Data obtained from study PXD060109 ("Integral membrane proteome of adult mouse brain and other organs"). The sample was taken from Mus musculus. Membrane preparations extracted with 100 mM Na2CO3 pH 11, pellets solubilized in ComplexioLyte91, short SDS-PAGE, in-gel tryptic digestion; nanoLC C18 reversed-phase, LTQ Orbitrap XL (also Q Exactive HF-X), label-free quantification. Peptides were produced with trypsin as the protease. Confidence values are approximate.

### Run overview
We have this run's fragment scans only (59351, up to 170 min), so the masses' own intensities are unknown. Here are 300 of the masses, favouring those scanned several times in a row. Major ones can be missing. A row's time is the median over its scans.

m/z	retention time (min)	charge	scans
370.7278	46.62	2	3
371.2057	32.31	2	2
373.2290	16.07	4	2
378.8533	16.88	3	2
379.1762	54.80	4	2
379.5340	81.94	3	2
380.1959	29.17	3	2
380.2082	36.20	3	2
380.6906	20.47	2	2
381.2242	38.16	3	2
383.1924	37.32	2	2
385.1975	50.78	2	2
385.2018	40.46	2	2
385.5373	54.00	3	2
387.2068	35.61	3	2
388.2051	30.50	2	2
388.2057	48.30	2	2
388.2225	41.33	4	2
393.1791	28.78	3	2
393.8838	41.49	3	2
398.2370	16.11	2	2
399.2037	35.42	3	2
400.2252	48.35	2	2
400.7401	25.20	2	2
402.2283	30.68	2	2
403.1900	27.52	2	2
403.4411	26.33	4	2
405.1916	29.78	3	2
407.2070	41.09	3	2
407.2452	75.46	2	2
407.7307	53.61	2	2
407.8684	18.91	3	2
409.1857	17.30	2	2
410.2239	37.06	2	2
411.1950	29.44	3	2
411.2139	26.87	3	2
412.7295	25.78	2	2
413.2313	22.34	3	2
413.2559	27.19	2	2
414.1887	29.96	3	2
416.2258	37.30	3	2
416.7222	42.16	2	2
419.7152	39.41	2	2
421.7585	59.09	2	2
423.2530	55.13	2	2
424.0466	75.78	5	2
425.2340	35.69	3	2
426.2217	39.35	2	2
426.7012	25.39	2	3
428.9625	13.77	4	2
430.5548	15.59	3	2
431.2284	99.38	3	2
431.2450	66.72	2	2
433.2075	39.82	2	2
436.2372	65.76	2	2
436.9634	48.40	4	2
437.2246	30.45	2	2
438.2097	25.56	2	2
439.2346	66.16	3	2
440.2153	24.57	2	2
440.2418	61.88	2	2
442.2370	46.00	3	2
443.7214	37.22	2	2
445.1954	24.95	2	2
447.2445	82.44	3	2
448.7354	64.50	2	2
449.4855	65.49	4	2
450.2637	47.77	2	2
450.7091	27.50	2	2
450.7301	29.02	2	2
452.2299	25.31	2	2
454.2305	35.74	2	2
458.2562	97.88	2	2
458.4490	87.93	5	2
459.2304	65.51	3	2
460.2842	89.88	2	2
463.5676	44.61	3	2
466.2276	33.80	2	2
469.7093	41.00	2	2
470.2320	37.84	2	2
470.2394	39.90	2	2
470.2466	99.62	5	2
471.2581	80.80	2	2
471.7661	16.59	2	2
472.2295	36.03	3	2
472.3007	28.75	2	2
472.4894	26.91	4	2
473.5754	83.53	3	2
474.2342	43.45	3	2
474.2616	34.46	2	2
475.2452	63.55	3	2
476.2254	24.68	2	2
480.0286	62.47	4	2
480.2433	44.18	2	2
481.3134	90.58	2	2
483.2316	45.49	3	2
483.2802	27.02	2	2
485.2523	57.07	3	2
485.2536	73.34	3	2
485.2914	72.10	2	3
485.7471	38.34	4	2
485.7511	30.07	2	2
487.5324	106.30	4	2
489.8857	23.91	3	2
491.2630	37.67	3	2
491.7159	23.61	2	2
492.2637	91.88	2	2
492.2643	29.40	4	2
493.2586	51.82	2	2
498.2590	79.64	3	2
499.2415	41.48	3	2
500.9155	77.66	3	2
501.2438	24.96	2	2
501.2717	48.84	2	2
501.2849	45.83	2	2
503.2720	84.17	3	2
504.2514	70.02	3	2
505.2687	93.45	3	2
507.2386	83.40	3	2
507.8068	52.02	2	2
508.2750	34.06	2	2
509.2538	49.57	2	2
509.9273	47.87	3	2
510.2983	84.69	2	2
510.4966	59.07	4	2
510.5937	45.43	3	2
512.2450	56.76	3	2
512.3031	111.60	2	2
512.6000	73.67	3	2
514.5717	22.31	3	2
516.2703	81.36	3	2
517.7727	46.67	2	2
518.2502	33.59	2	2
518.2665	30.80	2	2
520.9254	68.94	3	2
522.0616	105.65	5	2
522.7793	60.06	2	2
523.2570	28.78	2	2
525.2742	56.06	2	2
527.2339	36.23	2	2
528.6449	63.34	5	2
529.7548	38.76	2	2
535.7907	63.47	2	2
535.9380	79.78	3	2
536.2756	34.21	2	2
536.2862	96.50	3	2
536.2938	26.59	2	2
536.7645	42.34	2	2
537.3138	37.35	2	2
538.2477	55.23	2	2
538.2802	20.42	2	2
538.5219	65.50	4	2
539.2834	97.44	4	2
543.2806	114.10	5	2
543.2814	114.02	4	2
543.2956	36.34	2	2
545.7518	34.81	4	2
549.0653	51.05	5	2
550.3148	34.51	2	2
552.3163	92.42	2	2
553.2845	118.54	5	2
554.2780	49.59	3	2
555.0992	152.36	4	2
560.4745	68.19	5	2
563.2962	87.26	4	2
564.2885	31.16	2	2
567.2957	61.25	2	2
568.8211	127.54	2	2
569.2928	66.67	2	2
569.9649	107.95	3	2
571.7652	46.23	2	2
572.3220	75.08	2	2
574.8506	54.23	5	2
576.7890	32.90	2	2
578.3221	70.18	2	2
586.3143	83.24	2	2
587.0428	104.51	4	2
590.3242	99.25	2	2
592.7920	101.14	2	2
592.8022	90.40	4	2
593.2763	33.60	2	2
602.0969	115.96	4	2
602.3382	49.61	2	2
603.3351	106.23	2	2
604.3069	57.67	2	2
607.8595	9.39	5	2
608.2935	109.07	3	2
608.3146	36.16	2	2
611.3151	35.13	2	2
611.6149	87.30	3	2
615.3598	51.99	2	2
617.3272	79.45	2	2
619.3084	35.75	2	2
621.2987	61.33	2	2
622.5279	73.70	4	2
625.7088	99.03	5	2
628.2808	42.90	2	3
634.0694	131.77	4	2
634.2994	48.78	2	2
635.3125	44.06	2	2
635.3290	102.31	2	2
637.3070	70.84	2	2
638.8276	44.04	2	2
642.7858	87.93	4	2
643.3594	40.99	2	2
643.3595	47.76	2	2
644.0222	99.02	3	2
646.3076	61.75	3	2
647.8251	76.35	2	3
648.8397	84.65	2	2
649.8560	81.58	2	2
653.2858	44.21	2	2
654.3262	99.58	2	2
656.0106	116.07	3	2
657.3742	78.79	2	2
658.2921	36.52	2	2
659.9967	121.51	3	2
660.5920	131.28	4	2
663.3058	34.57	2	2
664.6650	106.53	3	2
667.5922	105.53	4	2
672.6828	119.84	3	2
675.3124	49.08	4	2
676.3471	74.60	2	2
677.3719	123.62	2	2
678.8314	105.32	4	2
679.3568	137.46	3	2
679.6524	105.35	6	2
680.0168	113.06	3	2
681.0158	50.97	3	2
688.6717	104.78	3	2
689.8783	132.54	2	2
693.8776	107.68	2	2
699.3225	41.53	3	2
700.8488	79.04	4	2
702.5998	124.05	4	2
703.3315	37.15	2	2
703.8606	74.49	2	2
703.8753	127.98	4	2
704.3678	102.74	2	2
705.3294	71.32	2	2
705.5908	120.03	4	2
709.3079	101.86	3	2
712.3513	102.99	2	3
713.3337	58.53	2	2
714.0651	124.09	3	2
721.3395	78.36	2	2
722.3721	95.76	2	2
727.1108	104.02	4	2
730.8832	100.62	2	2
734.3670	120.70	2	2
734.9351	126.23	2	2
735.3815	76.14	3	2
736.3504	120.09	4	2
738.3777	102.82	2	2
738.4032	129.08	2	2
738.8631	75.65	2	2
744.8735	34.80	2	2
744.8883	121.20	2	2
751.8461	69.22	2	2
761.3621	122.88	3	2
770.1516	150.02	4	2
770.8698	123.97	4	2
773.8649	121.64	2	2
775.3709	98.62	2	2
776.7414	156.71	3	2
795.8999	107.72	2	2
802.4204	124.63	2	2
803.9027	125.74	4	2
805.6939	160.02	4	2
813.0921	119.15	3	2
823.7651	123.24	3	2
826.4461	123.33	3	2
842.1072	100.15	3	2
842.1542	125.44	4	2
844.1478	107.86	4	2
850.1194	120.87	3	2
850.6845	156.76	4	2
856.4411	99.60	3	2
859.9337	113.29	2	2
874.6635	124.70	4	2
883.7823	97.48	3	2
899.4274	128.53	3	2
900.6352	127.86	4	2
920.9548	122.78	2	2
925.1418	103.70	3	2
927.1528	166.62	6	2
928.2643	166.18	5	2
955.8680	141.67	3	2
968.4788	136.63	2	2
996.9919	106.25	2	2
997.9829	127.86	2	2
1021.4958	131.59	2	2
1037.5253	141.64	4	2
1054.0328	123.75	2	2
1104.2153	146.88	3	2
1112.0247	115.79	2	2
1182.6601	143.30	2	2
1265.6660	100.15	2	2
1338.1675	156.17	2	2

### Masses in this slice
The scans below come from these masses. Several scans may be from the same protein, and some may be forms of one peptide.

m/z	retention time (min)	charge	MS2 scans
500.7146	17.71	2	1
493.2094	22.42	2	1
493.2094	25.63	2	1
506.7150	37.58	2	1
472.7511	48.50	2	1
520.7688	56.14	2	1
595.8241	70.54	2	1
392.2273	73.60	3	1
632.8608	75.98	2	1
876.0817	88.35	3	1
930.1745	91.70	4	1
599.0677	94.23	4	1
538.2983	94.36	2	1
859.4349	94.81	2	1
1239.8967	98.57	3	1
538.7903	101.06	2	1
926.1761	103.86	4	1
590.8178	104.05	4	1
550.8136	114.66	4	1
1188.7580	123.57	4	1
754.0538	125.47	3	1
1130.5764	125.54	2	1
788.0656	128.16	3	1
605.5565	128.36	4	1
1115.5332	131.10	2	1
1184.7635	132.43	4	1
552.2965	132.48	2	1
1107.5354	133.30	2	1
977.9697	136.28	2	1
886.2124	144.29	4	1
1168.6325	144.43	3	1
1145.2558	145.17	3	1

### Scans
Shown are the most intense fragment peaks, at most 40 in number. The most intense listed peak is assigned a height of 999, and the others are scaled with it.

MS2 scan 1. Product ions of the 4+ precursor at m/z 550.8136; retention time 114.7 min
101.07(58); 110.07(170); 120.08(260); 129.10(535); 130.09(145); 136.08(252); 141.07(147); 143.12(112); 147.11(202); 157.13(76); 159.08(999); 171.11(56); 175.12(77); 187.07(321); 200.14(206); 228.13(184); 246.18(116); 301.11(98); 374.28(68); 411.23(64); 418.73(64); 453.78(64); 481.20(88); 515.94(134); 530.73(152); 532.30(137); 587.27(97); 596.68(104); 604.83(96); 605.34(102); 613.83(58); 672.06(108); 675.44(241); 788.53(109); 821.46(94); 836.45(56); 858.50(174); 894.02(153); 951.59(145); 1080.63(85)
Assignment: DAGGIAGLKSHLEYLSTLKVK
Posterior probability: 0.99
From: Amino acid transporter heavy chain SLC3A2 (Slc3a2, P10852)
Ions assigned: 110.07 (imm(H)) | 129.10 (y1-H2O) | 130.09 (y1-NH3) | 136.08 (imm(Y)) | 143.12 (internal GI-CO) | 147.11 (y1) | 159.08 (a2) | 171.11 (internal GI) | 187.07 (b2) | 228.13 (internal GGI) | 246.18 (y2) | 301.11 (b4) | 374.28 (y3) | 672.06 (y19+++) | 675.44 (y6) | 858.50 (y15++) | 894.02 (y16++) | 951.59 (y8) | 1080.63 (y9)

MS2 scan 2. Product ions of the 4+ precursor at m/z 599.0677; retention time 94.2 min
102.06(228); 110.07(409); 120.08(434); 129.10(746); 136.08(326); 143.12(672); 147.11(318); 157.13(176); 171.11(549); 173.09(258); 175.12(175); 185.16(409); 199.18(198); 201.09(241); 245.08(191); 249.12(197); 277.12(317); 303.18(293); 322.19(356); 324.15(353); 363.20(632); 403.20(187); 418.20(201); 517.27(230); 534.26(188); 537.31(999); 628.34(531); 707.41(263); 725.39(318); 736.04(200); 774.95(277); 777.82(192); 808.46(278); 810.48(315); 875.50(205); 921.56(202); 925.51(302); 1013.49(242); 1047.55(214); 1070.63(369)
Assignment: VAEDETEAGVKFTGLSKEELLK
Posterior probability: 0.90
From: Amino acid transporter heavy chain SLC3A2 (Slc3a2, P10852)
Ions assigned: 102.06 (imm(E)) | 120.08 (imm(F)) | 129.10 (y1-H2O) | 143.12 (a2) | 147.11 (y1) | 171.11 (b2) | 774.95 (y14++) | 810.48 (y15++) | 925.51 (y17++) | 1047.55 (y19++)

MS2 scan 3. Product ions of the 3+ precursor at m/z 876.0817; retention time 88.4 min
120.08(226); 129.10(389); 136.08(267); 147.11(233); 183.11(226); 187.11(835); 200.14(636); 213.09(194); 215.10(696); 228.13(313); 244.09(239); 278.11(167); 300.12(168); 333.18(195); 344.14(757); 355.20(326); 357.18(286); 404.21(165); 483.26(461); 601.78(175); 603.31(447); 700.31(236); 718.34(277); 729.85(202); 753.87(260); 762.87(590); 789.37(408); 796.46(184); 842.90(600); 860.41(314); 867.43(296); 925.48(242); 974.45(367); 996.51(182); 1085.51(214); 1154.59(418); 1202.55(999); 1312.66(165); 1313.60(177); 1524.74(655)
Assignment: DVELNELEPEKQPMNAADGAAAGEK
Posterior probability: 0.99
From: Amino acid transporter heavy chain SLC3A2 (Slc3a2, P10852)
Ions assigned: 129.10 (y1-H2O) | 147.11 (y1) | 187.11 (a2) | 200.14 (internal LN-CO) | 215.10 (b2) | 228.13 (internal LN) | 244.09 (internal NE) | 333.18 (y3) | 344.14 (b3) | 355.20 (internal PEK) | 357.18 (internal ELN) | 404.21 (y4) | 483.26 (internal PEKQ) | 601.78 (y13++) | 603.31 (y7) | 700.31 (b6) | 718.34 (y8) | 729.85 (y15++) | 789.37 (y9) | 842.90 (y17++) | 860.41 (y10) | 974.45 (y11) | 1085.51 (y21++) | 1202.55 (y13)

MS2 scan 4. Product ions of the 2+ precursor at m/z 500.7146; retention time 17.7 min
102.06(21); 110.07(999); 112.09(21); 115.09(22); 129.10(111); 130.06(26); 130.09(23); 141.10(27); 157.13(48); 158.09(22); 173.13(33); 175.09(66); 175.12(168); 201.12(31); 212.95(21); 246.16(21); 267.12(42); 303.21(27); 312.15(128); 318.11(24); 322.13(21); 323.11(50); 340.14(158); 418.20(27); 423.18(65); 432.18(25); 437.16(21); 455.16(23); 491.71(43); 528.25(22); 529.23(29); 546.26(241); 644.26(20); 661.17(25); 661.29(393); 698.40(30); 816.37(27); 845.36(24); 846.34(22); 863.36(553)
Assignment: HW[Oxidation]DQNER
Posterior probability: 0.90
From: Amino acid transporter heavy chain SLC3A2 (Slc3a2, P10852)
Ions assigned: 102.06 (imm(E)) | 110.07 (imm(H)) | 112.09 (imm(R-NH3)) | 158.09 (y1-NH3) | 175.12 (y1) | 312.15 (a2) | 318.11 (internal W[Oxidation]D) | 322.13 (b2-H2O) | 340.14 (b2) | 418.20 (y3) | 423.18 (y6-H2O++) | 432.18 (y6++) | 437.16 (b3-H2O) | 455.16 (b3) | 491.71 (parent-H2O++) | 528.25 (y4-H2O) | 529.23 (y4-NH3) | 546.26 (y4) | 644.26 (y5-NH3) | 661.29 (y5) | 846.34 (y6-NH3) | 863.36 (y6)

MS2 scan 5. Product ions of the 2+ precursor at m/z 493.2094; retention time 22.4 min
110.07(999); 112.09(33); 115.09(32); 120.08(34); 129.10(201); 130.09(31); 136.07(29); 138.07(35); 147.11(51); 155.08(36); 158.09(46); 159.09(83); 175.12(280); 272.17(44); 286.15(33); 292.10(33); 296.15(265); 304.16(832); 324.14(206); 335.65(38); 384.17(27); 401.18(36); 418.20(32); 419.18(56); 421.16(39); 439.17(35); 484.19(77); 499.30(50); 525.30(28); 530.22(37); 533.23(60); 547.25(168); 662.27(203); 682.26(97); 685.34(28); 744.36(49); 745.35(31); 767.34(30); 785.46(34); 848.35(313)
Assignment: HWDQN[Deamidated]ER
Posterior probability: 0.98
From: Amino acid transporter heavy chain SLC3A2 (Slc3a2, P10852)
Ions assigned: 110.07 (imm(H)) | 112.09 (imm(R-NH3)) | 158.09 (y1-NH3) | 159.09 (imm(W)) | 175.12 (y1) | 286.15 (y2-H2O) | 296.15 (a2) | 304.16 (y2) | 324.14 (b2) | 401.18 (y3-H2O) | 419.18 (y3) | 421.16 (b3-H2O) | 439.17 (b3) | 530.22 (y4-NH3) | 547.25 (y4) | 662.27 (y5) | 682.26 (b5) | 848.35 (y6)

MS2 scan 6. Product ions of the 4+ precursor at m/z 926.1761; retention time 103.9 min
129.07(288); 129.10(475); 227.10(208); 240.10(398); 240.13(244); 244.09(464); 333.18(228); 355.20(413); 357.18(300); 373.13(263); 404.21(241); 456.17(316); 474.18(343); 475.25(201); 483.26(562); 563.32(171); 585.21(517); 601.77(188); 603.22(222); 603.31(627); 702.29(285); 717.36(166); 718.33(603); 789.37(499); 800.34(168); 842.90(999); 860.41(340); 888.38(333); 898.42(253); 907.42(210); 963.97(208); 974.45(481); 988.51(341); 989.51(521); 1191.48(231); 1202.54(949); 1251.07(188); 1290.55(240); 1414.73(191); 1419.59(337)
Against scan 3, the neutral mass is about 1075.45 Da heavier. Recurring here: that scan's y7, y8, y9, y10, y11, y13, y13++ and y17++. Moved by the same mass: that scan's b2 to 1290.55 (b11 here), b3 to 1419.59 (b12 here).
Assignment: [Acetyl]-SQDTEVDMKDVELNELEPEKQPMNAADGAAAGEK
Posterior probability: 0.99
From: Amino acid transporter heavy chain SLC3A2 (Slc3a2, P10852)
Ions assigned: 129.07 (internal GA) | 129.10 (y1-H2O) | 227.10 (internal EP) | 240.10 (b2-H2O) | 244.09 (internal QD) | 333.18 (y3) | 355.20 (internal PEK) | 357.18 (internal ELN) | 373.13 (b3) | 404.21 (y4) | 456.17 (b4-H2O) | 474.18 (b4) | 475.25 (y5) | 483.26 (internal PEKQ) | 585.21 (b5-H2O) | 601.77 (y13++) | 603.22 (b5) | 603.31 (y7) | 702.29 (b6) | 718.33 (y8) | 789.37 (y9) | 842.90 (y17++) | 860.41 (y10) | 888.38 (b15++) | 898.42 (y18-H2O++) | 907.42 (y18++) | 963.97 (y19++) | 974.45 (y11) | 1191.48 (b10) | 1202.54 (y13) | 1290.55 (b11) | 1419.59 (b12)

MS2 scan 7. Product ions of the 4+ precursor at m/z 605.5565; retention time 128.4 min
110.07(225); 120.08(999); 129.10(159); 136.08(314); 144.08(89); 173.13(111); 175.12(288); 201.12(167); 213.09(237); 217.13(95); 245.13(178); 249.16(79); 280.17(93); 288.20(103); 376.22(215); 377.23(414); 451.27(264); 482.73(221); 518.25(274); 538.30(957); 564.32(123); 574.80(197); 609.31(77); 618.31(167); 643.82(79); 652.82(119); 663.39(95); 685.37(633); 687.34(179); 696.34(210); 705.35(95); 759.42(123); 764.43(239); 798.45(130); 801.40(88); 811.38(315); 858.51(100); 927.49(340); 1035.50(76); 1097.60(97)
Assignment: SLLHGDFH[Carbamidomethyl]ALSSSPDLFSYIR
Posterior probability: 0.35
Close rivals: SLLH[Carbamidomethyl]GDFHALSSSPDLFSYIR (0.35); something unlisted (0.30)
From: Amino acid transporter heavy chain SLC3A2 (Slc3a2, P10852), if the peptide is right
Ions assigned under the best match: 110.07 (imm(H)) | 120.08 (imm(F)) | 136.08 (imm(Y)) | 173.13 (a2) | 175.12 (y1) | 201.12 (b2) | 213.09 (internal PD) | 217.13 (b4-H2O++) | 288.20 (y2) | 451.27 (b4) | 482.73 (b8++) | 518.25 (b9++) | 538.30 (y4) | 574.80 (b10++) | 609.31 (b11-H2O++) | 618.31 (b11++) | 652.82 (b12-H2O++) | 685.37 (y5) | 696.34 (b13-H2O++) | 705.35 (b13++) | 798.45 (y6) | 811.38 (b15++) | 1035.50 (b9)

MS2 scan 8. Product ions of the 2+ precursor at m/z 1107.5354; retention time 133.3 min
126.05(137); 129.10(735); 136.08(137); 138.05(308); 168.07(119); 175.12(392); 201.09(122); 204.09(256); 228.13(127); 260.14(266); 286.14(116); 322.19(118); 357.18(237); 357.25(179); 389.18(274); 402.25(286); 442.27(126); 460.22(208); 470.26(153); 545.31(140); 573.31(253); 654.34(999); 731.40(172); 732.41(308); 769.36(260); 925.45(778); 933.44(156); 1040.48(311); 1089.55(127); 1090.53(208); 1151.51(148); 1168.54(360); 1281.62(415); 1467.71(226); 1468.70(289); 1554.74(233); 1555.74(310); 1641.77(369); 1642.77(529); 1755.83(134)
Assignment: MKEALSSWLQDGVDGFQFR
Posterior probability: 0.99
From: Amino acid transporter heavy chain SLC3A2 (Slc3a2, P10852)
Ions assigned: 175.12 (y1) | 201.09 (internal EA) | 260.14 (b2) | 322.19 (y2) | 357.18 (internal LQD) | 389.18 (b3) | 442.27 (internal KEAL) | 460.22 (b4) | 545.31 (a5) | 573.31 (b5) | 654.34 (y5) | 769.36 (y6) | 925.45 (y8) | 933.44 (b8) | 1040.48 (y9) | 1151.51 (y10-NH3) | 1168.54 (y10) | 1281.62 (y11) | 1467.71 (y12) | 1468.70 (y12 iso1) | 1554.74 (y13) | 1555.74 (y13 iso1) | 1641.77 (y14) | 1642.77 (y14 iso1)

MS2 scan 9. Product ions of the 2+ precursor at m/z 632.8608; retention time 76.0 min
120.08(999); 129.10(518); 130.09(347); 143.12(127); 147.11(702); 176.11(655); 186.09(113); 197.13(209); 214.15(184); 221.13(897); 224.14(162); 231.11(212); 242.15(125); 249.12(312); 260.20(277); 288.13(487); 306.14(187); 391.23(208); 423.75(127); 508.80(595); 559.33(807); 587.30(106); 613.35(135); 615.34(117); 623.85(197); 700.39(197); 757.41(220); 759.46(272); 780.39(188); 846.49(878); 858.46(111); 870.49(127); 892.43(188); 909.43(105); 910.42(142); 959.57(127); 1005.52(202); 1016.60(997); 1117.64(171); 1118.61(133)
Assignment: FTGLSKEELLK
Posterior probability: 0.99
From: Amino acid transporter heavy chain SLC3A2 (Slc3a2, P10852)
Ions assigned: 120.08 (imm(F)) | 129.10 (y1-H2O) | 130.09 (y1-NH3) | 147.11 (y1) | 221.13 (a2) | 231.11 (b2-H2O) | 249.12 (b2) | 260.20 (y2) | 288.13 (b3-H2O) | 306.14 (b3) | 423.75 (y7++) | 508.80 (y9++) | 559.33 (y10++) | 613.35 (y5-H2O) | 759.46 (y6) | 846.49 (y7) | 892.43 (b8) | 959.57 (y8) | 1005.52 (b9) | 1016.60 (y9) | 1117.64 (y10) | 1118.61 (b10)

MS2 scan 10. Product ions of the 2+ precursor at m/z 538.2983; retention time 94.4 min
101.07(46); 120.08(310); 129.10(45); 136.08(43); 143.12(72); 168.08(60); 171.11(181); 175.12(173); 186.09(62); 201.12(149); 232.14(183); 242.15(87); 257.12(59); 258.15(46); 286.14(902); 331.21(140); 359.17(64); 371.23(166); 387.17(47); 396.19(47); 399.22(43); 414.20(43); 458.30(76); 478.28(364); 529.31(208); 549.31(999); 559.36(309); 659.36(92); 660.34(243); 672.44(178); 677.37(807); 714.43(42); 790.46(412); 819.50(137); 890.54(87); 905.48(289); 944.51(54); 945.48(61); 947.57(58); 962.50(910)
Assignment: IGDLQAFVGR
Posterior probability: 0.99
From: Amino acid transporter heavy chain SLC3A2 (Slc3a2, P10852)
Ions assigned: 101.07 (imm(Q)) | 120.08 (imm(F)) | 143.12 (a2) | 171.11 (b2) | 175.12 (y1) | 232.14 (y2) | 242.15 (internal LQ) | 258.15 (a3) | 286.14 (b3) | 331.21 (y3) | 371.23 (a4) | 399.22 (b4) | 414.20 (internal GDLQ) | 478.28 (y4) | 549.31 (y5) | 660.34 (y6-NH3) | 677.37 (y6) | 790.46 (y7) | 905.48 (y8) | 945.48 (y9-NH3) | 962.50 (y9)

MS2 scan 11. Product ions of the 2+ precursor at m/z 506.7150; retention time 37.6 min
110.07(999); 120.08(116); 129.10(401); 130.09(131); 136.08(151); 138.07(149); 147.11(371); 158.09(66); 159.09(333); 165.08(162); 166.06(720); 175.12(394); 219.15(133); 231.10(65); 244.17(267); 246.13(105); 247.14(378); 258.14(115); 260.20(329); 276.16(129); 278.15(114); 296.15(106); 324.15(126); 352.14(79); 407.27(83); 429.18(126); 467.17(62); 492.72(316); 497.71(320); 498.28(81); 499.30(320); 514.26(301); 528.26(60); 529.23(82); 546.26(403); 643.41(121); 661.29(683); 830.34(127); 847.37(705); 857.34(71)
Against scan 4, this peptide measures about 12.00 Da heavier. Shared peaks include scan 4's y1, y4 and y5. Moved by the same mass: that scan's b2 to 352.14, b3 to 467.17.
Assignment: [Formyl]-HWDQNER
Posterior probability: 0.90
From: Amino acid transporter heavy chain SLC3A2 (Slc3a2, P10852)
Ions assigned: 110.07 (imm(H)) | 138.07 (a1) | 158.09 (y1-NH3) | 159.09 (imm(W)) | 166.06 (b1) | 175.12 (y1) | 324.15 (a2) | 352.14 (b2) | 467.17 (b3) | 497.71 (parent-H2O++) | 528.26 (y4-H2O) | 529.23 (y4-NH3) | 546.26 (y4) | 661.29 (y5) | 830.34 (y6-NH3) | 847.37 (y6)

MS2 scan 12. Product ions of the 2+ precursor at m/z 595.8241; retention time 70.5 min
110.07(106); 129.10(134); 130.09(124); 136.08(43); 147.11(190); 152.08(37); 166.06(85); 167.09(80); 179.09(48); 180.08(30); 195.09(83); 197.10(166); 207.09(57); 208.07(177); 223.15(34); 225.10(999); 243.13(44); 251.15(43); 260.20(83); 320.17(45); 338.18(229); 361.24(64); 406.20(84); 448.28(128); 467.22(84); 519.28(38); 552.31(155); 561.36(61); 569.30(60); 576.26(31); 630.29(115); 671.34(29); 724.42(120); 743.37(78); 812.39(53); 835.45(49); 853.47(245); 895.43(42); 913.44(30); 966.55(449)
Assignment: SHLEYLSTLK
Posterior probability: 0.99
From: Amino acid transporter heavy chain SLC3A2 (Slc3a2, P10852)
Ions assigned: 110.07 (imm(H)) | 129.10 (y1-H2O) | 130.09 (y1-NH3) | 136.08 (imm(Y)) | 147.11 (y1) | 197.10 (a2) | 207.09 (b2-H2O) | 223.15 (internal HL-CO) | 225.10 (b2) | 243.13 (internal LE) | 251.15 (internal HL) | 260.20 (y2) | 320.17 (b3-H2O) | 338.18 (b3) | 361.24 (y3) | 406.20 (internal LEY) | 448.28 (y4) | 467.22 (b4) | 519.28 (internal LEYL) | 552.31 (y9++) | 561.36 (y5) | 630.29 (b5) | 724.42 (y6) | 743.37 (b6) | 812.39 (b7-H2O) | 835.45 (y7-H2O) | 853.47 (y7) | 913.44 (b8-H2O) | 966.55 (y8)

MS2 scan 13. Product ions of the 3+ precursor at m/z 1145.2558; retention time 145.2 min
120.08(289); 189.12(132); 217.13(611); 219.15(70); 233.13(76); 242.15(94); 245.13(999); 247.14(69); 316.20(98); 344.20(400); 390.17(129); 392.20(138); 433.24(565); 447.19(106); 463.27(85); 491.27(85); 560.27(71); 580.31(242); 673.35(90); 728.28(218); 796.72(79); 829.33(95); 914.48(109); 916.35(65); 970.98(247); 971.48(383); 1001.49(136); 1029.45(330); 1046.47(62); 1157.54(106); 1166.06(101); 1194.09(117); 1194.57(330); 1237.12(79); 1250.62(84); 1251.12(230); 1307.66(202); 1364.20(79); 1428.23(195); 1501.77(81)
Assignment: [Gln->pyro-Glu]-QSREEDTSLKLENLSLNPYEGLLLQFPFVA
Posterior probability: 0.90
From: Amino acid transporter heavy chain SLC3A2 (Slc3a2, P10852)
Ions assigned: 120.08 (imm(F)) | 189.12 (y2) | 344.20 (internal PFV) | 390.17 (internal PYE) | 392.20 (internal FPF) | 433.24 (y4) | 447.19 (internal PYEG) | 491.27 (internal FPFV) | 560.27 (internal PYEGL) | 580.31 (y5) | 673.35 (internal PYEGLL) | 728.28 (b6) | 829.33 (b7) | 970.98 (b17++) | 971.48 (b17++ iso1) | 1029.45 (b9) | 1157.54 (b10) | 1250.62 (b22++) | 1251.12 (b22++ iso1)

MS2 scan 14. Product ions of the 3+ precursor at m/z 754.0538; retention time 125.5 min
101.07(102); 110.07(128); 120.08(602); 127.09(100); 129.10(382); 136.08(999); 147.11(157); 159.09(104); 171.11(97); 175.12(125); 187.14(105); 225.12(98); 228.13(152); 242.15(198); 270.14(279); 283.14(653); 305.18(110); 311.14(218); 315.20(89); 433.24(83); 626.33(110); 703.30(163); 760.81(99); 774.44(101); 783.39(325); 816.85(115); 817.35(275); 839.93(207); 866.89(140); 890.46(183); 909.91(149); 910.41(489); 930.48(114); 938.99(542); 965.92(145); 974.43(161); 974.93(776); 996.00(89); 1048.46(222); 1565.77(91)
Assignment: [Formyl]-QINPTLGSQEDFKDLLQSAK
Posterior probability: 0.35
Close rivals: something unlisted (0.65)
From: Amino acid transporter heavy chain SLC3A2 (Slc3a2, P10852), if the peptide is right
Ions assigned: 101.07 (imm(Q)) | 120.08 (imm(F)) | 129.10 (y1-H2O) | 147.11 (y1) | 242.15 (a2) | 270.14 (b2) | 305.18 (y3) | 433.24 (y4) | 626.33 (y17+++) | 774.44 (y7) | 783.39 (y14++) | 839.93 (y15++) | 890.46 (y16++) | 930.48 (y17-NH3++) | 938.99 (y17++) | 996.00 (y18++) | 1565.77 (y14)

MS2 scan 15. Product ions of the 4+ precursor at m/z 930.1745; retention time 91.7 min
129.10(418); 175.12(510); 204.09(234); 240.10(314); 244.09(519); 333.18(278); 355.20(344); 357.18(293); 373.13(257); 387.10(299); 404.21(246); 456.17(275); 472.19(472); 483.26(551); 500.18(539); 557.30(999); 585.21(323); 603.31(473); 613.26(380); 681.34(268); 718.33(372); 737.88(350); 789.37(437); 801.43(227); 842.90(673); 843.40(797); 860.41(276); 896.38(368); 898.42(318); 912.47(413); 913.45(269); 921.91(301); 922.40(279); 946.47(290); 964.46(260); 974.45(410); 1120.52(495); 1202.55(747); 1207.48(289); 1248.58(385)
Compared with scan 6, this peptide measures about 15.99 Da heavier. The peaks in common include scan 6's y4, y7, y8, y9, y10, y11, y13 and y17++. Moved by the same mass, divided by the ion's charge: scan 6's b10 to 1207.48, b15++ to 896.38.
Assignment: [Acetyl]-SQDTEVDM[Oxidation]KDVELNELEPEKQPMNAADGAAAGEK
Posterior probability: 0.90
From: Amino acid transporter heavy chain SLC3A2 (Slc3a2, P10852)
Ions assigned: 129.10 (y1-H2O) | 240.10 (b2-H2O) | 244.09 (internal QD) | 333.18 (y3) | 355.20 (internal PEK) | 357.18 (internal ELN) | 373.13 (b3) | 404.21 (y4) | 456.17 (b4-H2O) | 483.26 (internal PEKQ) | 585.21 (b5-H2O) | 603.31 (y7) | 718.33 (y8) | 789.37 (y9) | 842.90 (y17++) | 843.40 (y17++ iso1) | 860.41 (y10) | 896.38 (b15++) | 898.42 (y18-H2O++) | 974.45 (y11) | 1202.55 (y13) | 1207.48 (b10)

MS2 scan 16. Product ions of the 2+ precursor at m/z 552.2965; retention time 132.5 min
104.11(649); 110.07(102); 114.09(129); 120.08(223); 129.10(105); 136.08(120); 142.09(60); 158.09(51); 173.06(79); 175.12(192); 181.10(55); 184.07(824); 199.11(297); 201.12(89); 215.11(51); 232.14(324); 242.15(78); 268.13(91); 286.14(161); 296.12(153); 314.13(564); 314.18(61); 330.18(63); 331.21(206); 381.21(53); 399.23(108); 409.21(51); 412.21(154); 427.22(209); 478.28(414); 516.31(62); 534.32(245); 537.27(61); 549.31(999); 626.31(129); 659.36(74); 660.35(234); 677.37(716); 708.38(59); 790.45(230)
Compared with scan 10, this peptide measures about 28.00 Da heavier. Recurring here: that scan's y1, y2, y3, y4, y5, y6 and y7. Shifted by that mass: scan 10's b2 to 199.11, b3 to 314.13, b4 to 427.22.
Assignment: [Formyl]-IGDLQAFVGR
Posterior probability: 0.90
From: Amino acid transporter heavy chain SLC3A2 (Slc3a2, P10852)
Ions assigned: 114.09 (a1) | 120.08 (imm(F)) | 142.09 (b1) | 158.09 (y1-NH3) | 173.06 (internal GD) | 175.12 (y1) | 181.10 (b2-H2O) | 199.11 (b2) | 215.11 (y2-NH3) | 232.14 (y2) | 242.15 (internal LQ) | 286.14 (a3) | 296.12 (b3-H2O) | 314.13 (b3) | 314.18 (y3-NH3) | 331.21 (y3) | 399.23 (a4) | 409.21 (b4-H2O) | 427.22 (b4) | 478.28 (y4) | 537.27 (b5-H2O) | 549.31 (y5) | 626.31 (b6) | 660.35 (y6-NH3) | 677.37 (y6) | 790.45 (y7)

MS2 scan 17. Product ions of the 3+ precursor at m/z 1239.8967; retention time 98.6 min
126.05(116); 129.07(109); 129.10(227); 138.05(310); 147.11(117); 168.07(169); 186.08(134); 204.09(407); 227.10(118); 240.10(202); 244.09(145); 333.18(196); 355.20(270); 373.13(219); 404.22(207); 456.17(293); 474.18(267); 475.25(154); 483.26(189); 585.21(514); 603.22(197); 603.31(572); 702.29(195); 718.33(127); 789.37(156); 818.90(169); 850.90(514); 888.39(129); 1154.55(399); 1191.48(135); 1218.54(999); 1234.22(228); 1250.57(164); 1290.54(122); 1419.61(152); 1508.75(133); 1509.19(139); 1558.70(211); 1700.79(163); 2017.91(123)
Same neutral mass as scan 15, in a different charge state, but 7 min later. A modification may sit on another residue here, which would move the fragments between the two sites. The peaks in common include that scan's b3, y3, y4, y7, y8 and y9.
Assignment: [Acetyl]-SQDTEVDMKDVELNELEPEKQPM[Oxidation]NAADGAAAGEK
Posterior probability: 0.99
From: Amino acid transporter heavy chain SLC3A2 (Slc3a2, P10852)
Ions assigned: 129.07 (internal GA) | 129.10 (y1-H2O) | 147.11 (y1) | 227.10 (internal EP) | 240.10 (b2-H2O) | 244.09 (internal QD) | 333.18 (y3) | 355.20 (internal PEK) | 373.13 (b3) | 404.22 (y4) | 456.17 (b4-H2O) | 474.18 (b4) | 475.25 (y5) | 483.26 (internal PEKQ) | 585.21 (b5-H2O) | 603.31 (y7) | 702.29 (b6) | 718.33 (y8) | 789.37 (y9) | 818.90 (y17-CH4SO++) | 850.90 (y17++) | 888.39 (b15++) | 1154.55 (y13-CH4SO) | 1191.48 (b10) | 1218.54 (y13) | 1234.22 (parent-NH3+++) | 1250.57 (b21++) | 1290.54 (b11) | 1700.79 (y17)

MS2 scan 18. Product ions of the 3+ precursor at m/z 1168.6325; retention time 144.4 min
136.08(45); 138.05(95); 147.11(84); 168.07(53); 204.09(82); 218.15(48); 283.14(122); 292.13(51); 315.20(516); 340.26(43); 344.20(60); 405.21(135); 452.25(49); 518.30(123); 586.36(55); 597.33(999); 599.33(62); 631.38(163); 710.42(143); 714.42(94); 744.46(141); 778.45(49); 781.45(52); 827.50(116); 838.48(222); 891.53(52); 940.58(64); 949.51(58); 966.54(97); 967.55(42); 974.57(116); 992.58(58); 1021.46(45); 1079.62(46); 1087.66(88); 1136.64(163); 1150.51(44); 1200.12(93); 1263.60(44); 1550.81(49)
Assignment: LYQLLLFTLPGTPVFSYGDELGLQGALPGQPAK
Posterior probability: 0.99
From: Amino acid transporter heavy chain SLC3A2 (Slc3a2, P10852)
Ions assigned: 136.08 (imm(Y)) | 147.11 (y1) | 218.15 (y2) | 283.14 (internal PGQ) | 292.13 (internal YQ) | 315.20 (y3) | 340.26 (internal LLL) | 344.20 (internal PVF) | 405.21 (b3) | 452.25 (internal PGTPV) | 518.30 (b4) | 597.33 (y6) | 631.38 (b5) | 710.42 (y7) | 744.46 (b6) | 781.45 (y8) | 838.48 (y9) | 891.53 (b7) | 949.51 (y10-NH3) | 966.54 (y10) | 974.57 (b8-H2O) | 992.58 (b8) | 1079.62 (y11) | 1087.66 (b9-H2O) | 1136.64 (y12) | 1200.12 (y24++) | 1550.81 (y16)

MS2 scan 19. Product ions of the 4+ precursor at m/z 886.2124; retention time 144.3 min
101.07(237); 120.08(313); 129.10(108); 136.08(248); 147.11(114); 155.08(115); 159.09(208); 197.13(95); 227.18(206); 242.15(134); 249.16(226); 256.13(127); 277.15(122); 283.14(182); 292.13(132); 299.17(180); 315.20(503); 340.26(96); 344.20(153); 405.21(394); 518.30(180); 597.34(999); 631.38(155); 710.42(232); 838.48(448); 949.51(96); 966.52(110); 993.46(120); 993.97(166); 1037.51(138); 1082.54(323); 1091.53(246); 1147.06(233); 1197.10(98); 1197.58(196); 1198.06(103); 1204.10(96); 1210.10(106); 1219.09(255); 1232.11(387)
Assignment: LYQLLLFTLPGTPVFSYGDELGLQGALPGQPAK plus a calcium ion in place of two protons (+37.947 Da), site not determined
Posterior probability: 0.40
Close rivals: something unlisted (0.60)
From: Amino acid transporter heavy chain SLC3A2 (Slc3a2, P10852), if the peptide is right
Ions assigned: 101.07 (imm(Q)) | 120.08 (imm(F)) | 129.10 (y1-H2O) | 136.08 (imm(Y)) | 147.11 (y1) | 155.08 (internal PG) | 197.13 (internal PV) | 227.18 (internal LL) | 242.15 (internal QL) | 249.16 (a2) | 256.13 (internal PGT) | 277.15 (b2) | 283.14 (internal PGQ) | 292.13 (internal YQ) | 299.17 (y6++) | 315.20 (y3) | 340.26 (internal LLL) | 344.20 (internal PVF) | 405.21 (b3) | 518.30 (b4) | 597.34 (y6) | 631.38 (b5) | 710.42 (y7) | 838.48 (y9) | 949.51 (y10-NH3) | 993.46 (y19++) | 993.97 (y19++ iso1) | 1091.53 (y21++) | 1219.09 (y24++)

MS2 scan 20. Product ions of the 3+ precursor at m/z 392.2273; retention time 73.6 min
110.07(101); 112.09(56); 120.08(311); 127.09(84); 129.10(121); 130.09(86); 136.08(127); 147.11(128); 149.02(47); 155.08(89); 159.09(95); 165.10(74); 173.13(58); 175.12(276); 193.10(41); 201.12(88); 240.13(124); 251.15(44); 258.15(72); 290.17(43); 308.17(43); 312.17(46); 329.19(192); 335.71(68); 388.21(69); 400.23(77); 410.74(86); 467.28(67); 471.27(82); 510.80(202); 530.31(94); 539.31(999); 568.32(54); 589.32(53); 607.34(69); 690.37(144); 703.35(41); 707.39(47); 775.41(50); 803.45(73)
Assignment: PGSLLTQFRR
Posterior probability: 0.99
From: Amino acid transporter heavy chain SLC3A2 (Slc3a2, P10852)
Ions assigned: 112.09 (imm(R-NH3)) | 120.08 (imm(F)) | 127.09 (a2) | 155.08 (b2) | 173.13 (internal SL-CO) | 175.12 (y1) | 201.12 (internal SL) | 240.13 (internal GSL-H2O) | 258.15 (internal GSL) | 410.74 (y6++) | 467.28 (y7++) | 510.80 (y8++) | 530.31 (y9-H2O++) | 539.31 (y9++) | 589.32 (y4-NH3) | 690.37 (y5-NH3) | 707.39 (y5) | 803.45 (y6-NH3)

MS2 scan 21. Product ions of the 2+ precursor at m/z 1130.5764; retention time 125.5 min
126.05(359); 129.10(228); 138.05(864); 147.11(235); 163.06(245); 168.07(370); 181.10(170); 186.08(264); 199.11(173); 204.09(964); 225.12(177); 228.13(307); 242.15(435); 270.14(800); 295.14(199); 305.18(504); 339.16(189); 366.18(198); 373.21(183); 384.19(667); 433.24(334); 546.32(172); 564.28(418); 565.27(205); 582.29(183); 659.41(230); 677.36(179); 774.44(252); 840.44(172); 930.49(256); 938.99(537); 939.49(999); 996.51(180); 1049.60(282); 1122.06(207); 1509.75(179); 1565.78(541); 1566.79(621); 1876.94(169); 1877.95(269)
Assignment: [Formyl]-QINPTLGSQEDFKDLLQSAK
Posterior probability: 0.85
Close rivals: something unlisted (0.15)
From: Amino acid transporter heavy chain SLC3A2 (Slc3a2, P10852)
Ions assigned: 129.10 (y1-H2O) | 147.11 (y1) | 181.10 (internal PT-H2O) | 199.11 (internal PT) | 228.13 (internal IN) | 242.15 (a2) | 270.14 (b2) | 305.18 (y3) | 366.18 (b3-H2O) | 384.19 (b3) | 433.24 (y4) | 546.32 (y5) | 564.28 (b5-H2O) | 565.27 (b5-NH3) | 582.29 (b5) | 659.41 (y6) | 677.36 (b6-H2O) | 774.44 (y7) | 938.99 (y17++) | 939.49 (y17++ iso1) | 1049.60 (y9) | 1122.06 (parent-NH3++) | 1565.78 (y14) | 1566.79 (y14 iso1) | 1876.94 (y17) | 1877.95 (y17 iso1)

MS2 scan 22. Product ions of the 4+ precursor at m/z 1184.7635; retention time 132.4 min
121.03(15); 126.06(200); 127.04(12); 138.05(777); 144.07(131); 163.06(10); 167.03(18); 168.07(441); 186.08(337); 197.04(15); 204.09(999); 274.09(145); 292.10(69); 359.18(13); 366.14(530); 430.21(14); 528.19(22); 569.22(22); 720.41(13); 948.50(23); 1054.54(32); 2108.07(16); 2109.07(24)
Assignment: unidentified

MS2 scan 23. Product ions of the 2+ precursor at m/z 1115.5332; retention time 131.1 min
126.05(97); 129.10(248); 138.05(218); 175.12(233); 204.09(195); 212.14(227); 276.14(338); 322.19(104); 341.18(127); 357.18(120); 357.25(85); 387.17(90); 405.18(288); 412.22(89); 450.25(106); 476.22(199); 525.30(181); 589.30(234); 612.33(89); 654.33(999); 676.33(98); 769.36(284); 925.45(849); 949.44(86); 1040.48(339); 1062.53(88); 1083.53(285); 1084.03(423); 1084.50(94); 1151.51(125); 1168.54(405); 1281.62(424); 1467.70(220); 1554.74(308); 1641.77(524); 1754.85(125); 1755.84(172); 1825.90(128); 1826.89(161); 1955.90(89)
Relative to scan 8, the neutral mass is about 16.00 Da heavier. Shared peaks include scan 8's y6, y8, y9, y10, y11, y12, y13 and y14. Moved by the same mass: that scan's b2 to 276.14, b3 to 405.18, b4 to 476.22, b5 to 589.30, b8 to 949.44.
Assignment: M[Oxidation]KEALSSWLQDGVDGFQFR
Posterior probability: 0.99
From: Amino acid transporter heavy chain SLC3A2 (Slc3a2, P10852)
Ions assigned: 175.12 (y1) | 212.14 (b2-CH4SO) | 276.14 (b2) | 322.19 (y2) | 341.18 (b3-CH4SO) | 357.18 (internal LQD) | 387.17 (b3-H2O) | 405.18 (b3) | 412.22 (b4-CH4SO) | 450.25 (y3) | 476.22 (b4) | 525.30 (b5-CH4SO) | 589.30 (b5) | 612.33 (b6-CH4SO) | 654.33 (y5) | 676.33 (b6) | 769.36 (y6) | 925.45 (y8) | 949.44 (b8) | 1040.48 (y9) | 1062.53 (b9) | 1083.53 (parent-CH4SO++) | 1084.03 (parent-CH4SO++ iso1) | 1151.51 (y10-NH3) | 1168.54 (y10) | 1281.62 (y11) | 1467.70 (y12) | 1554.74 (y13) | 1641.77 (y14) | 1754.85 (y15) | 1755.84 (y15 iso1) | 1825.90 (y16) | 1826.89 (y16 iso1)

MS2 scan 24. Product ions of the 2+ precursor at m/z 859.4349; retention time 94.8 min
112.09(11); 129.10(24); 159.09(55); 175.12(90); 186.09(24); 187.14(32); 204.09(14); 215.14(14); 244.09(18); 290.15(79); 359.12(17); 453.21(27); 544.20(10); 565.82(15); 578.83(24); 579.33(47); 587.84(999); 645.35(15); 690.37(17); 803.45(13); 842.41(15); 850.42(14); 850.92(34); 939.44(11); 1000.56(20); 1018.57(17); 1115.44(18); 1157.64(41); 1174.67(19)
Assignment: GQNEDPGSLLTQFRR
Posterior probability: 0.90
From: Amino acid transporter heavy chain SLC3A2 (Slc3a2, P10852)
Ions assigned: 112.09 (imm(R-NH3)) | 175.12 (y1) | 186.09 (b2) | 187.14 (internal LT-CO) | 215.14 (internal LT) | 244.09 (internal NE) | 359.12 (internal NED) | 544.20 (b5) | 578.83 (y10-H2O++) | 579.33 (y10-NH3++) | 587.84 (y10++) | 645.35 (y11++) | 690.37 (y5-NH3) | 803.45 (y6-NH3) | 850.42 (parent-H2O++) | 850.92 (parent-NH3++) | 1157.64 (y10-NH3) | 1174.67 (y10)

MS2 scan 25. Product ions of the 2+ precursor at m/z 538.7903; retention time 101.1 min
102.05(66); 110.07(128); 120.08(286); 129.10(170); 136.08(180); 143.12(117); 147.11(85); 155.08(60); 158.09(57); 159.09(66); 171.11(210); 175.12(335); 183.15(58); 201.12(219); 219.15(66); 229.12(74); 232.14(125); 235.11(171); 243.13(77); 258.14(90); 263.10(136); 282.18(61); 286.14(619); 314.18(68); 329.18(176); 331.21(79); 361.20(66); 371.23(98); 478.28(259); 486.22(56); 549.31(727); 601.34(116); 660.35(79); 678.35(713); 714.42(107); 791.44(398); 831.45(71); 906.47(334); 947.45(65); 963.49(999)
Compared with scan 10, this peptide measures about 0.98 Da heavier. The peaks in common include scan 10's b2, b3, y1, y2, y3, y4 and y5. Moved by the same mass: that scan's y6 to 678.35, y7 to 791.44, y8 to 906.47, y9 to 963.49.
Assignment: IGDLQ[Deamidated]AFVGR
Posterior probability: 0.99
From: Amino acid transporter heavy chain SLC3A2 (Slc3a2, P10852)
Ions assigned: 120.08 (imm(F)) | 143.12 (a2) | 158.09 (y1-NH3) | 171.11 (b2) | 175.12 (y1) | 201.12 (internal DL-CO) | 229.12 (internal DL) | 232.14 (y2) | 243.13 (internal LQ[Deamidated]) | 258.14 (a3) | 286.14 (b3) | 331.21 (y3) | 478.28 (y4) | 549.31 (y5) | 678.35 (y6) | 791.44 (y7) | 906.47 (y8) | 963.49 (y9)

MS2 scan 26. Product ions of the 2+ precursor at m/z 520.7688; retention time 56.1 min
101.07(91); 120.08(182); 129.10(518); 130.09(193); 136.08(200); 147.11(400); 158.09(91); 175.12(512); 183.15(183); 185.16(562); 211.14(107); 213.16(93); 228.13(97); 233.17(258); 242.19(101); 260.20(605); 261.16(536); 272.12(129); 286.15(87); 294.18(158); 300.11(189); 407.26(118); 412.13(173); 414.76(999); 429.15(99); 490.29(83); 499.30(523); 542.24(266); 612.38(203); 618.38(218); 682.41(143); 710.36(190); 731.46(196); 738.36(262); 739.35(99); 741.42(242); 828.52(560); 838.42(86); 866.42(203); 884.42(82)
Assignment: C[Pyro-carbamidomethyl]RELPVQR
Posterior probability: 0.75
Close rivals: something unlisted (0.25)
From: Amino acid transporter heavy chain SLC3A2 (Slc3a2, P10852), if the peptide is right
Ions assigned: 101.07 (imm(Q)) | 158.09 (y1-NH3) | 175.12 (y1) | 272.12 (a2) | 286.15 (y2-NH3) | 300.11 (b2) | 412.13 (b3-NH3) | 429.15 (b3) | 499.30 (y4) | 542.24 (b4) | 612.38 (y5) | 710.36 (a6) | 738.36 (b6) | 741.42 (y6) | 838.42 (a7) | 866.42 (b7)

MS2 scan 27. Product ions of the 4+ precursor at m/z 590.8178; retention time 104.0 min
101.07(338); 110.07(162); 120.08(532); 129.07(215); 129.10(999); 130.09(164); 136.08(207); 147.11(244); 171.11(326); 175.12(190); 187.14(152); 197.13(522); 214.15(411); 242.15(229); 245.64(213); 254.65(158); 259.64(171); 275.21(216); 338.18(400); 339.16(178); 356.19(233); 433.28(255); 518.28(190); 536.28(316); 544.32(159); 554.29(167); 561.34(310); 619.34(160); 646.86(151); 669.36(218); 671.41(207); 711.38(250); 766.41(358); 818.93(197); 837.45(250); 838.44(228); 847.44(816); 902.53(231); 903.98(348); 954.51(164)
Assignment: QINPTLGSQEDFKDLLQSAKK
Posterior probability: 0.99
From: Amino acid transporter heavy chain SLC3A2 (Slc3a2, P10852)
Ions assigned: 101.07 (a1) | 120.08 (imm(F)) | 129.10 (y1-H2O) | 130.09 (y1-NH3) | 147.11 (y1) | 171.11 (internal LG) | 214.15 (a2) | 242.15 (b2) | 275.21 (y2) | 338.18 (b3-H2O) | 339.16 (b3-NH3) | 356.19 (b3) | 433.28 (y4) | 536.28 (b5-H2O) | 554.29 (b5) | 561.34 (y5) | 646.86 (y11++) | 711.38 (y12++) | 766.41 (y13-H2O++) | 818.93 (y14++) | 838.44 (y15-H2O++) | 847.44 (y15++) | 902.53 (y8) | 903.98 (y16++) | 954.51 (y17++)

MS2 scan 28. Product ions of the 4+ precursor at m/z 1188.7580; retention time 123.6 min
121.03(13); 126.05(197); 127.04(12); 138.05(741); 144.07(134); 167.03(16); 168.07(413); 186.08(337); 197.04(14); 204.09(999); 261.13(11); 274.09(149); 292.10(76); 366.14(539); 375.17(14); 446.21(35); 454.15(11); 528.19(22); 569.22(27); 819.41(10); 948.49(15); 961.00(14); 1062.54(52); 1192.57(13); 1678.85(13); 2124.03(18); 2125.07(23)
Assignment: LM[Oxidation]NAPLYLAEWQNITK plus an N-glycan near 2831 Da; its composition is open
Posterior probability: 0.90
From: Amino acid transporter heavy chain SLC3A2 (Slc3a2, P10852)
Ions assigned: 138.05 (HexNAc fragment oxonium) | 144.07 (HexNAc fragment oxonium) | 168.07 (HexNAc-2H2O oxonium) | 186.08 (HexNAc-H2O oxonium) | 204.09 (HexNAc oxonium) | 261.13 (b2) | 274.09 (NeuAc-H2O oxonium) | 292.10 (NeuAc oxonium) | 366.14 (HexHexNAc oxonium) | 375.17 (b3) | 446.21 (b4) | 528.19 (Hex2HexNAc oxonium) | 819.41 (b7) | 961.00 (Y0++) | 1062.54 (Y1++) | 2124.03 (Y1)

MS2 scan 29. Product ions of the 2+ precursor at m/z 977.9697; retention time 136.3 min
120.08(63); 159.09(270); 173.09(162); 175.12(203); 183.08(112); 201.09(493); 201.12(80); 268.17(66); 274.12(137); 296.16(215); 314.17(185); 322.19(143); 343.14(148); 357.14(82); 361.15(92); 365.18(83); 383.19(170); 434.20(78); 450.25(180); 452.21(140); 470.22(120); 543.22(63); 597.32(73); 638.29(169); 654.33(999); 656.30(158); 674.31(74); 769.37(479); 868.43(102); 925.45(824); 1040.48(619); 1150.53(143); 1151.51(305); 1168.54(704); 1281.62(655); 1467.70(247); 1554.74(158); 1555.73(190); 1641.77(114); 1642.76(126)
Relative to scan 8, the neutral mass is about 259.13 Da lighter. The peaks in common include that scan's y6, y8, y9, y10, y11, y12, y13 and y14. Shifted by that mass: scan 8's b4 to 201.09 (b2 here), b5 to 314.17 (b3 here), b8 to 674.31 (b6 here).
Assignment: EALSSWLQDGVDGFQFR
Posterior probability: 0.99
From: Amino acid transporter heavy chain SLC3A2 (Slc3a2, P10852)
Ions assigned: 120.08 (imm(F)) | 159.09 (imm(W)) | 173.09 (a2) | 175.12 (y1) | 183.08 (b2-H2O) | 201.09 (b2) | 274.12 (internal SW) | 296.16 (b3-H2O) | 314.17 (b3) | 322.19 (y2) | 343.14 (internal SSW-H2O) | 361.15 (internal SSW) | 383.19 (b4-H2O) | 450.25 (y3) | 470.22 (b5-H2O) | 597.32 (y4) | 654.33 (y5) | 656.30 (b6-H2O) | 674.31 (b6) | 769.37 (y6) | 868.43 (y7) | 925.45 (y8) | 1040.48 (y9) | 1150.53 (y10-H2O) | 1151.51 (y10-NH3) | 1168.54 (y10) | 1281.62 (y11) | 1467.70 (y12) | 1554.74 (y13) | 1555.73 (y13 iso1) | 1641.77 (y14) | 1642.76 (y14 iso1)

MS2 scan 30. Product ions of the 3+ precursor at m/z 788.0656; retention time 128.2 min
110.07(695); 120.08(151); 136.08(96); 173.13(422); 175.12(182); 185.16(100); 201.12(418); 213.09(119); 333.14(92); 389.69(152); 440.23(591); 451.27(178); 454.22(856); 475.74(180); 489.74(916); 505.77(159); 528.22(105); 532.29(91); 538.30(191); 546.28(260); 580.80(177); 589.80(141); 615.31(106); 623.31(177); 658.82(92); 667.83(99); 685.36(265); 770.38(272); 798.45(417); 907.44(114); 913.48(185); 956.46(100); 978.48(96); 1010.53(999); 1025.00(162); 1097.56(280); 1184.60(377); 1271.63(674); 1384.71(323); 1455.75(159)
Assignment: SLLHGDFHALSSSPDLFSYIR
Posterior probability: 0.99
From: Amino acid transporter heavy chain SLC3A2 (Slc3a2, P10852)
Ions assigned: 110.07 (imm(H)) | 120.08 (imm(F)) | 136.08 (imm(Y)) | 173.13 (a2) | 175.12 (y1) | 201.12 (b2) | 213.09 (internal PD) | 451.27 (b4) | 454.22 (b8++) | 489.74 (b9++) | 505.77 (y8++) | 538.30 (y4) | 546.28 (b10++) | 580.80 (b11-H2O++) | 589.80 (b11++) | 623.31 (b6) | 667.83 (b13-H2O++) | 685.36 (y5) | 770.38 (b7) | 798.45 (y6) | 907.44 (b8) | 913.48 (y7) | 956.46 (b18++) | 978.48 (b9) | 1010.53 (y8) | 1025.00 (y18++) | 1097.56 (y9) | 1184.60 (y10) | 1271.63 (y11) | 1384.71 (y12) | 1455.75 (y13)

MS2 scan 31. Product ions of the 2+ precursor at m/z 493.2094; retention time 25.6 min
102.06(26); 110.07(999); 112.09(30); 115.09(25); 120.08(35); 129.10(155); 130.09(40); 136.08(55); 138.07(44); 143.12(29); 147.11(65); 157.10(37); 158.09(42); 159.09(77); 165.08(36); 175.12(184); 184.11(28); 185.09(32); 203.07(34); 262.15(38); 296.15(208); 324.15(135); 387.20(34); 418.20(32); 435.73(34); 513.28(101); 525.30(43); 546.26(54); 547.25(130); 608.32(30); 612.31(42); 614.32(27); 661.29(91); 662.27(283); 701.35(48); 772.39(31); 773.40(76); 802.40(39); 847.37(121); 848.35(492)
Same precursor as scan 5, but 3 min later. A modification may sit on another residue here, which would move the fragments between the two sites. Shared peaks include that scan's b2, y1, y4, y5 and y6.
Assignment: HWDQ[Deamidated]NER
Posterior probability: 0.98
From: Amino acid transporter heavy chain SLC3A2 (Slc3a2, P10852)
Ions assigned: 102.06 (imm(E)) | 110.07 (imm(H)) | 112.09 (imm(R-NH3)) | 158.09 (y1-NH3) | 159.09 (imm(W)) | 175.12 (y1) | 296.15 (a2) | 324.15 (b2) | 418.20 (y3) | 547.25 (y4) | 662.27 (y5) | 848.35 (y6)

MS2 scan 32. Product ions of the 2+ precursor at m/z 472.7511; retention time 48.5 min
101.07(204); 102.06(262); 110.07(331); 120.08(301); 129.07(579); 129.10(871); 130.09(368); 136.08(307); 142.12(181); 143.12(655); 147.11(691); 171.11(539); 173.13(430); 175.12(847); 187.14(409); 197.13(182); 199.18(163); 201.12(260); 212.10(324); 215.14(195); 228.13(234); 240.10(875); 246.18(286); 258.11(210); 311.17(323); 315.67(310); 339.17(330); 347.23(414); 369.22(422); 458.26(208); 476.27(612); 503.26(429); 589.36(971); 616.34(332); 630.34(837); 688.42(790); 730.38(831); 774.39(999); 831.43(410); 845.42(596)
Assignment: VAGSP[Oxidation]GWVR
Posterior probability: 0.65
Close rivals: VAGSPGW[Oxidation]VR (0.10); something unlisted (0.25)
From: Amino acid transporter heavy chain SLC3A2 (Slc3a2, P10852), if the peptide is right
Ions assigned under the best match: 143.12 (a2) | 171.11 (b2) | 175.12 (y1) | 228.13 (b3) | 240.10 (internal GSP[Oxidation]-H2O) | 258.11 (internal GSP[Oxidation]) | 315.67 (y5++) | 630.34 (y5) | 774.39 (y7) | 845.42 (y8)

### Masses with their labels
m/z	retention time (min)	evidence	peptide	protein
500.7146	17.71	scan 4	HW[Oxidation]DQNER	Slc3a2
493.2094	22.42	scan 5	HWDQN[Deamidated]ER	Slc3a2
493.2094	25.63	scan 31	HWDQ[Deamidated]NER	Slc3a2
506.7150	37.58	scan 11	[Formyl]-HWDQNER	Slc3a2
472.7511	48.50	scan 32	VAGSP[Oxidation]GWVR (uncertain)	Slc3a2, if the peptide is right
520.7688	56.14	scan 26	C[Pyro-carbamidomethyl]RELPVQR (uncertain)	Slc3a2, if the peptide is right
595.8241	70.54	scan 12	SHLEYLSTLK	Slc3a2
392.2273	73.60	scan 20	PGSLLTQFRR	Slc3a2
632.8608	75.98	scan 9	FTGLSKEELLK	Slc3a2
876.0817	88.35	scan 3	DVELNELEPEKQPMNAADGAAAGEK	Slc3a2
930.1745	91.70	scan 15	[Acetyl]-SQDTEVDM[Oxidation]KDVELNELEPEKQPMNAADGAAAGEK	Slc3a2
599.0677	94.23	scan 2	VAEDETEAGVKFTGLSKEELLK	Slc3a2
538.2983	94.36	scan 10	IGDLQAFVGR	Slc3a2
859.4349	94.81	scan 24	GQNEDPGSLLTQFRR	Slc3a2
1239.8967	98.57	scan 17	[Acetyl]-SQDTEVDMKDVELNELEPEKQPM[Oxidation]NAADGAAAGEK	Slc3a2
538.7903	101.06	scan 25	IGDLQ[Deamidated]AFVGR	Slc3a2
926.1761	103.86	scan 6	[Acetyl]-SQDTEVDMKDVELNELEPEKQPMNAADGAAAGEK	Slc3a2
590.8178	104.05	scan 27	QINPTLGSQEDFKDLLQSAKK	Slc3a2
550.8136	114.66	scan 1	DAGGIAGLKSHLEYLSTLKVK	Slc3a2
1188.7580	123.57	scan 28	LM[Oxidation]NAPLYLAEWQNITK, glycosylated (about 2831 Da of glycan, composition uncertain)	Slc3a2
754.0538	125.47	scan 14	[Formyl]-QINPTLGSQEDFKDLLQSAK (only a guess)	Slc3a2, if the peptide is right
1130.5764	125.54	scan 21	[Formyl]-QINPTLGSQEDFKDLLQSAK	Slc3a2
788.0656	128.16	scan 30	SLLHGDFHALSSSPDLFSYIR	Slc3a2
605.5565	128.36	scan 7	SLLHGDFH[Carbamidomethyl]ALSSSPDLFSYIR (only a guess)	Slc3a2, if the peptide is right
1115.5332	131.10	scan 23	M[Oxidation]KEALSSWLQDGVDGFQFR	Slc3a2
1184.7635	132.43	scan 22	unknown	-
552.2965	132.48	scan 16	[Formyl]-IGDLQAFVGR	Slc3a2
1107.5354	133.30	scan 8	MKEALSSWLQDGVDGFQFR	Slc3a2
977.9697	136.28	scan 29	EALSSWLQDGVDGFQFR	Slc3a2
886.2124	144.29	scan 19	LYQLLLFTLPGTPVFSYGDELGLQGALPGQPAK + a calcium ion in place of two protons (+37.947 Da) (site open) (only a guess)	Slc3a2, if the peptide is right
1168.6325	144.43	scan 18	LYQLLLFTLPGTPVFSYGDELGLQGALPGQPAK	Slc3a2
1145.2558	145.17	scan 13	[Gln->pyro-Glu]-QSREEDTSLKLENLSLNPYEGLLLQFPFVA	Slc3a2

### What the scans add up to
- Scans 1, 2, 3, 4, 5, 6, 8, 9, 10, 11, 12, 13, 15, 16, 17, 18, 20, 21, 23, 24, 25, 27, 28, 29, 30 and 31: 18 peptides of Amino acid transporter heavy chain SLC3A2 (Slc3a2, P10852). These scans cover residues 2-35, 43-64, 120-150, 172-192, 224-242, 247-262, 346-378, 404-418, 428-455 and 497-526 of its 526 residues. Scans 7, 14, 19, 26 and 32 may belong here too.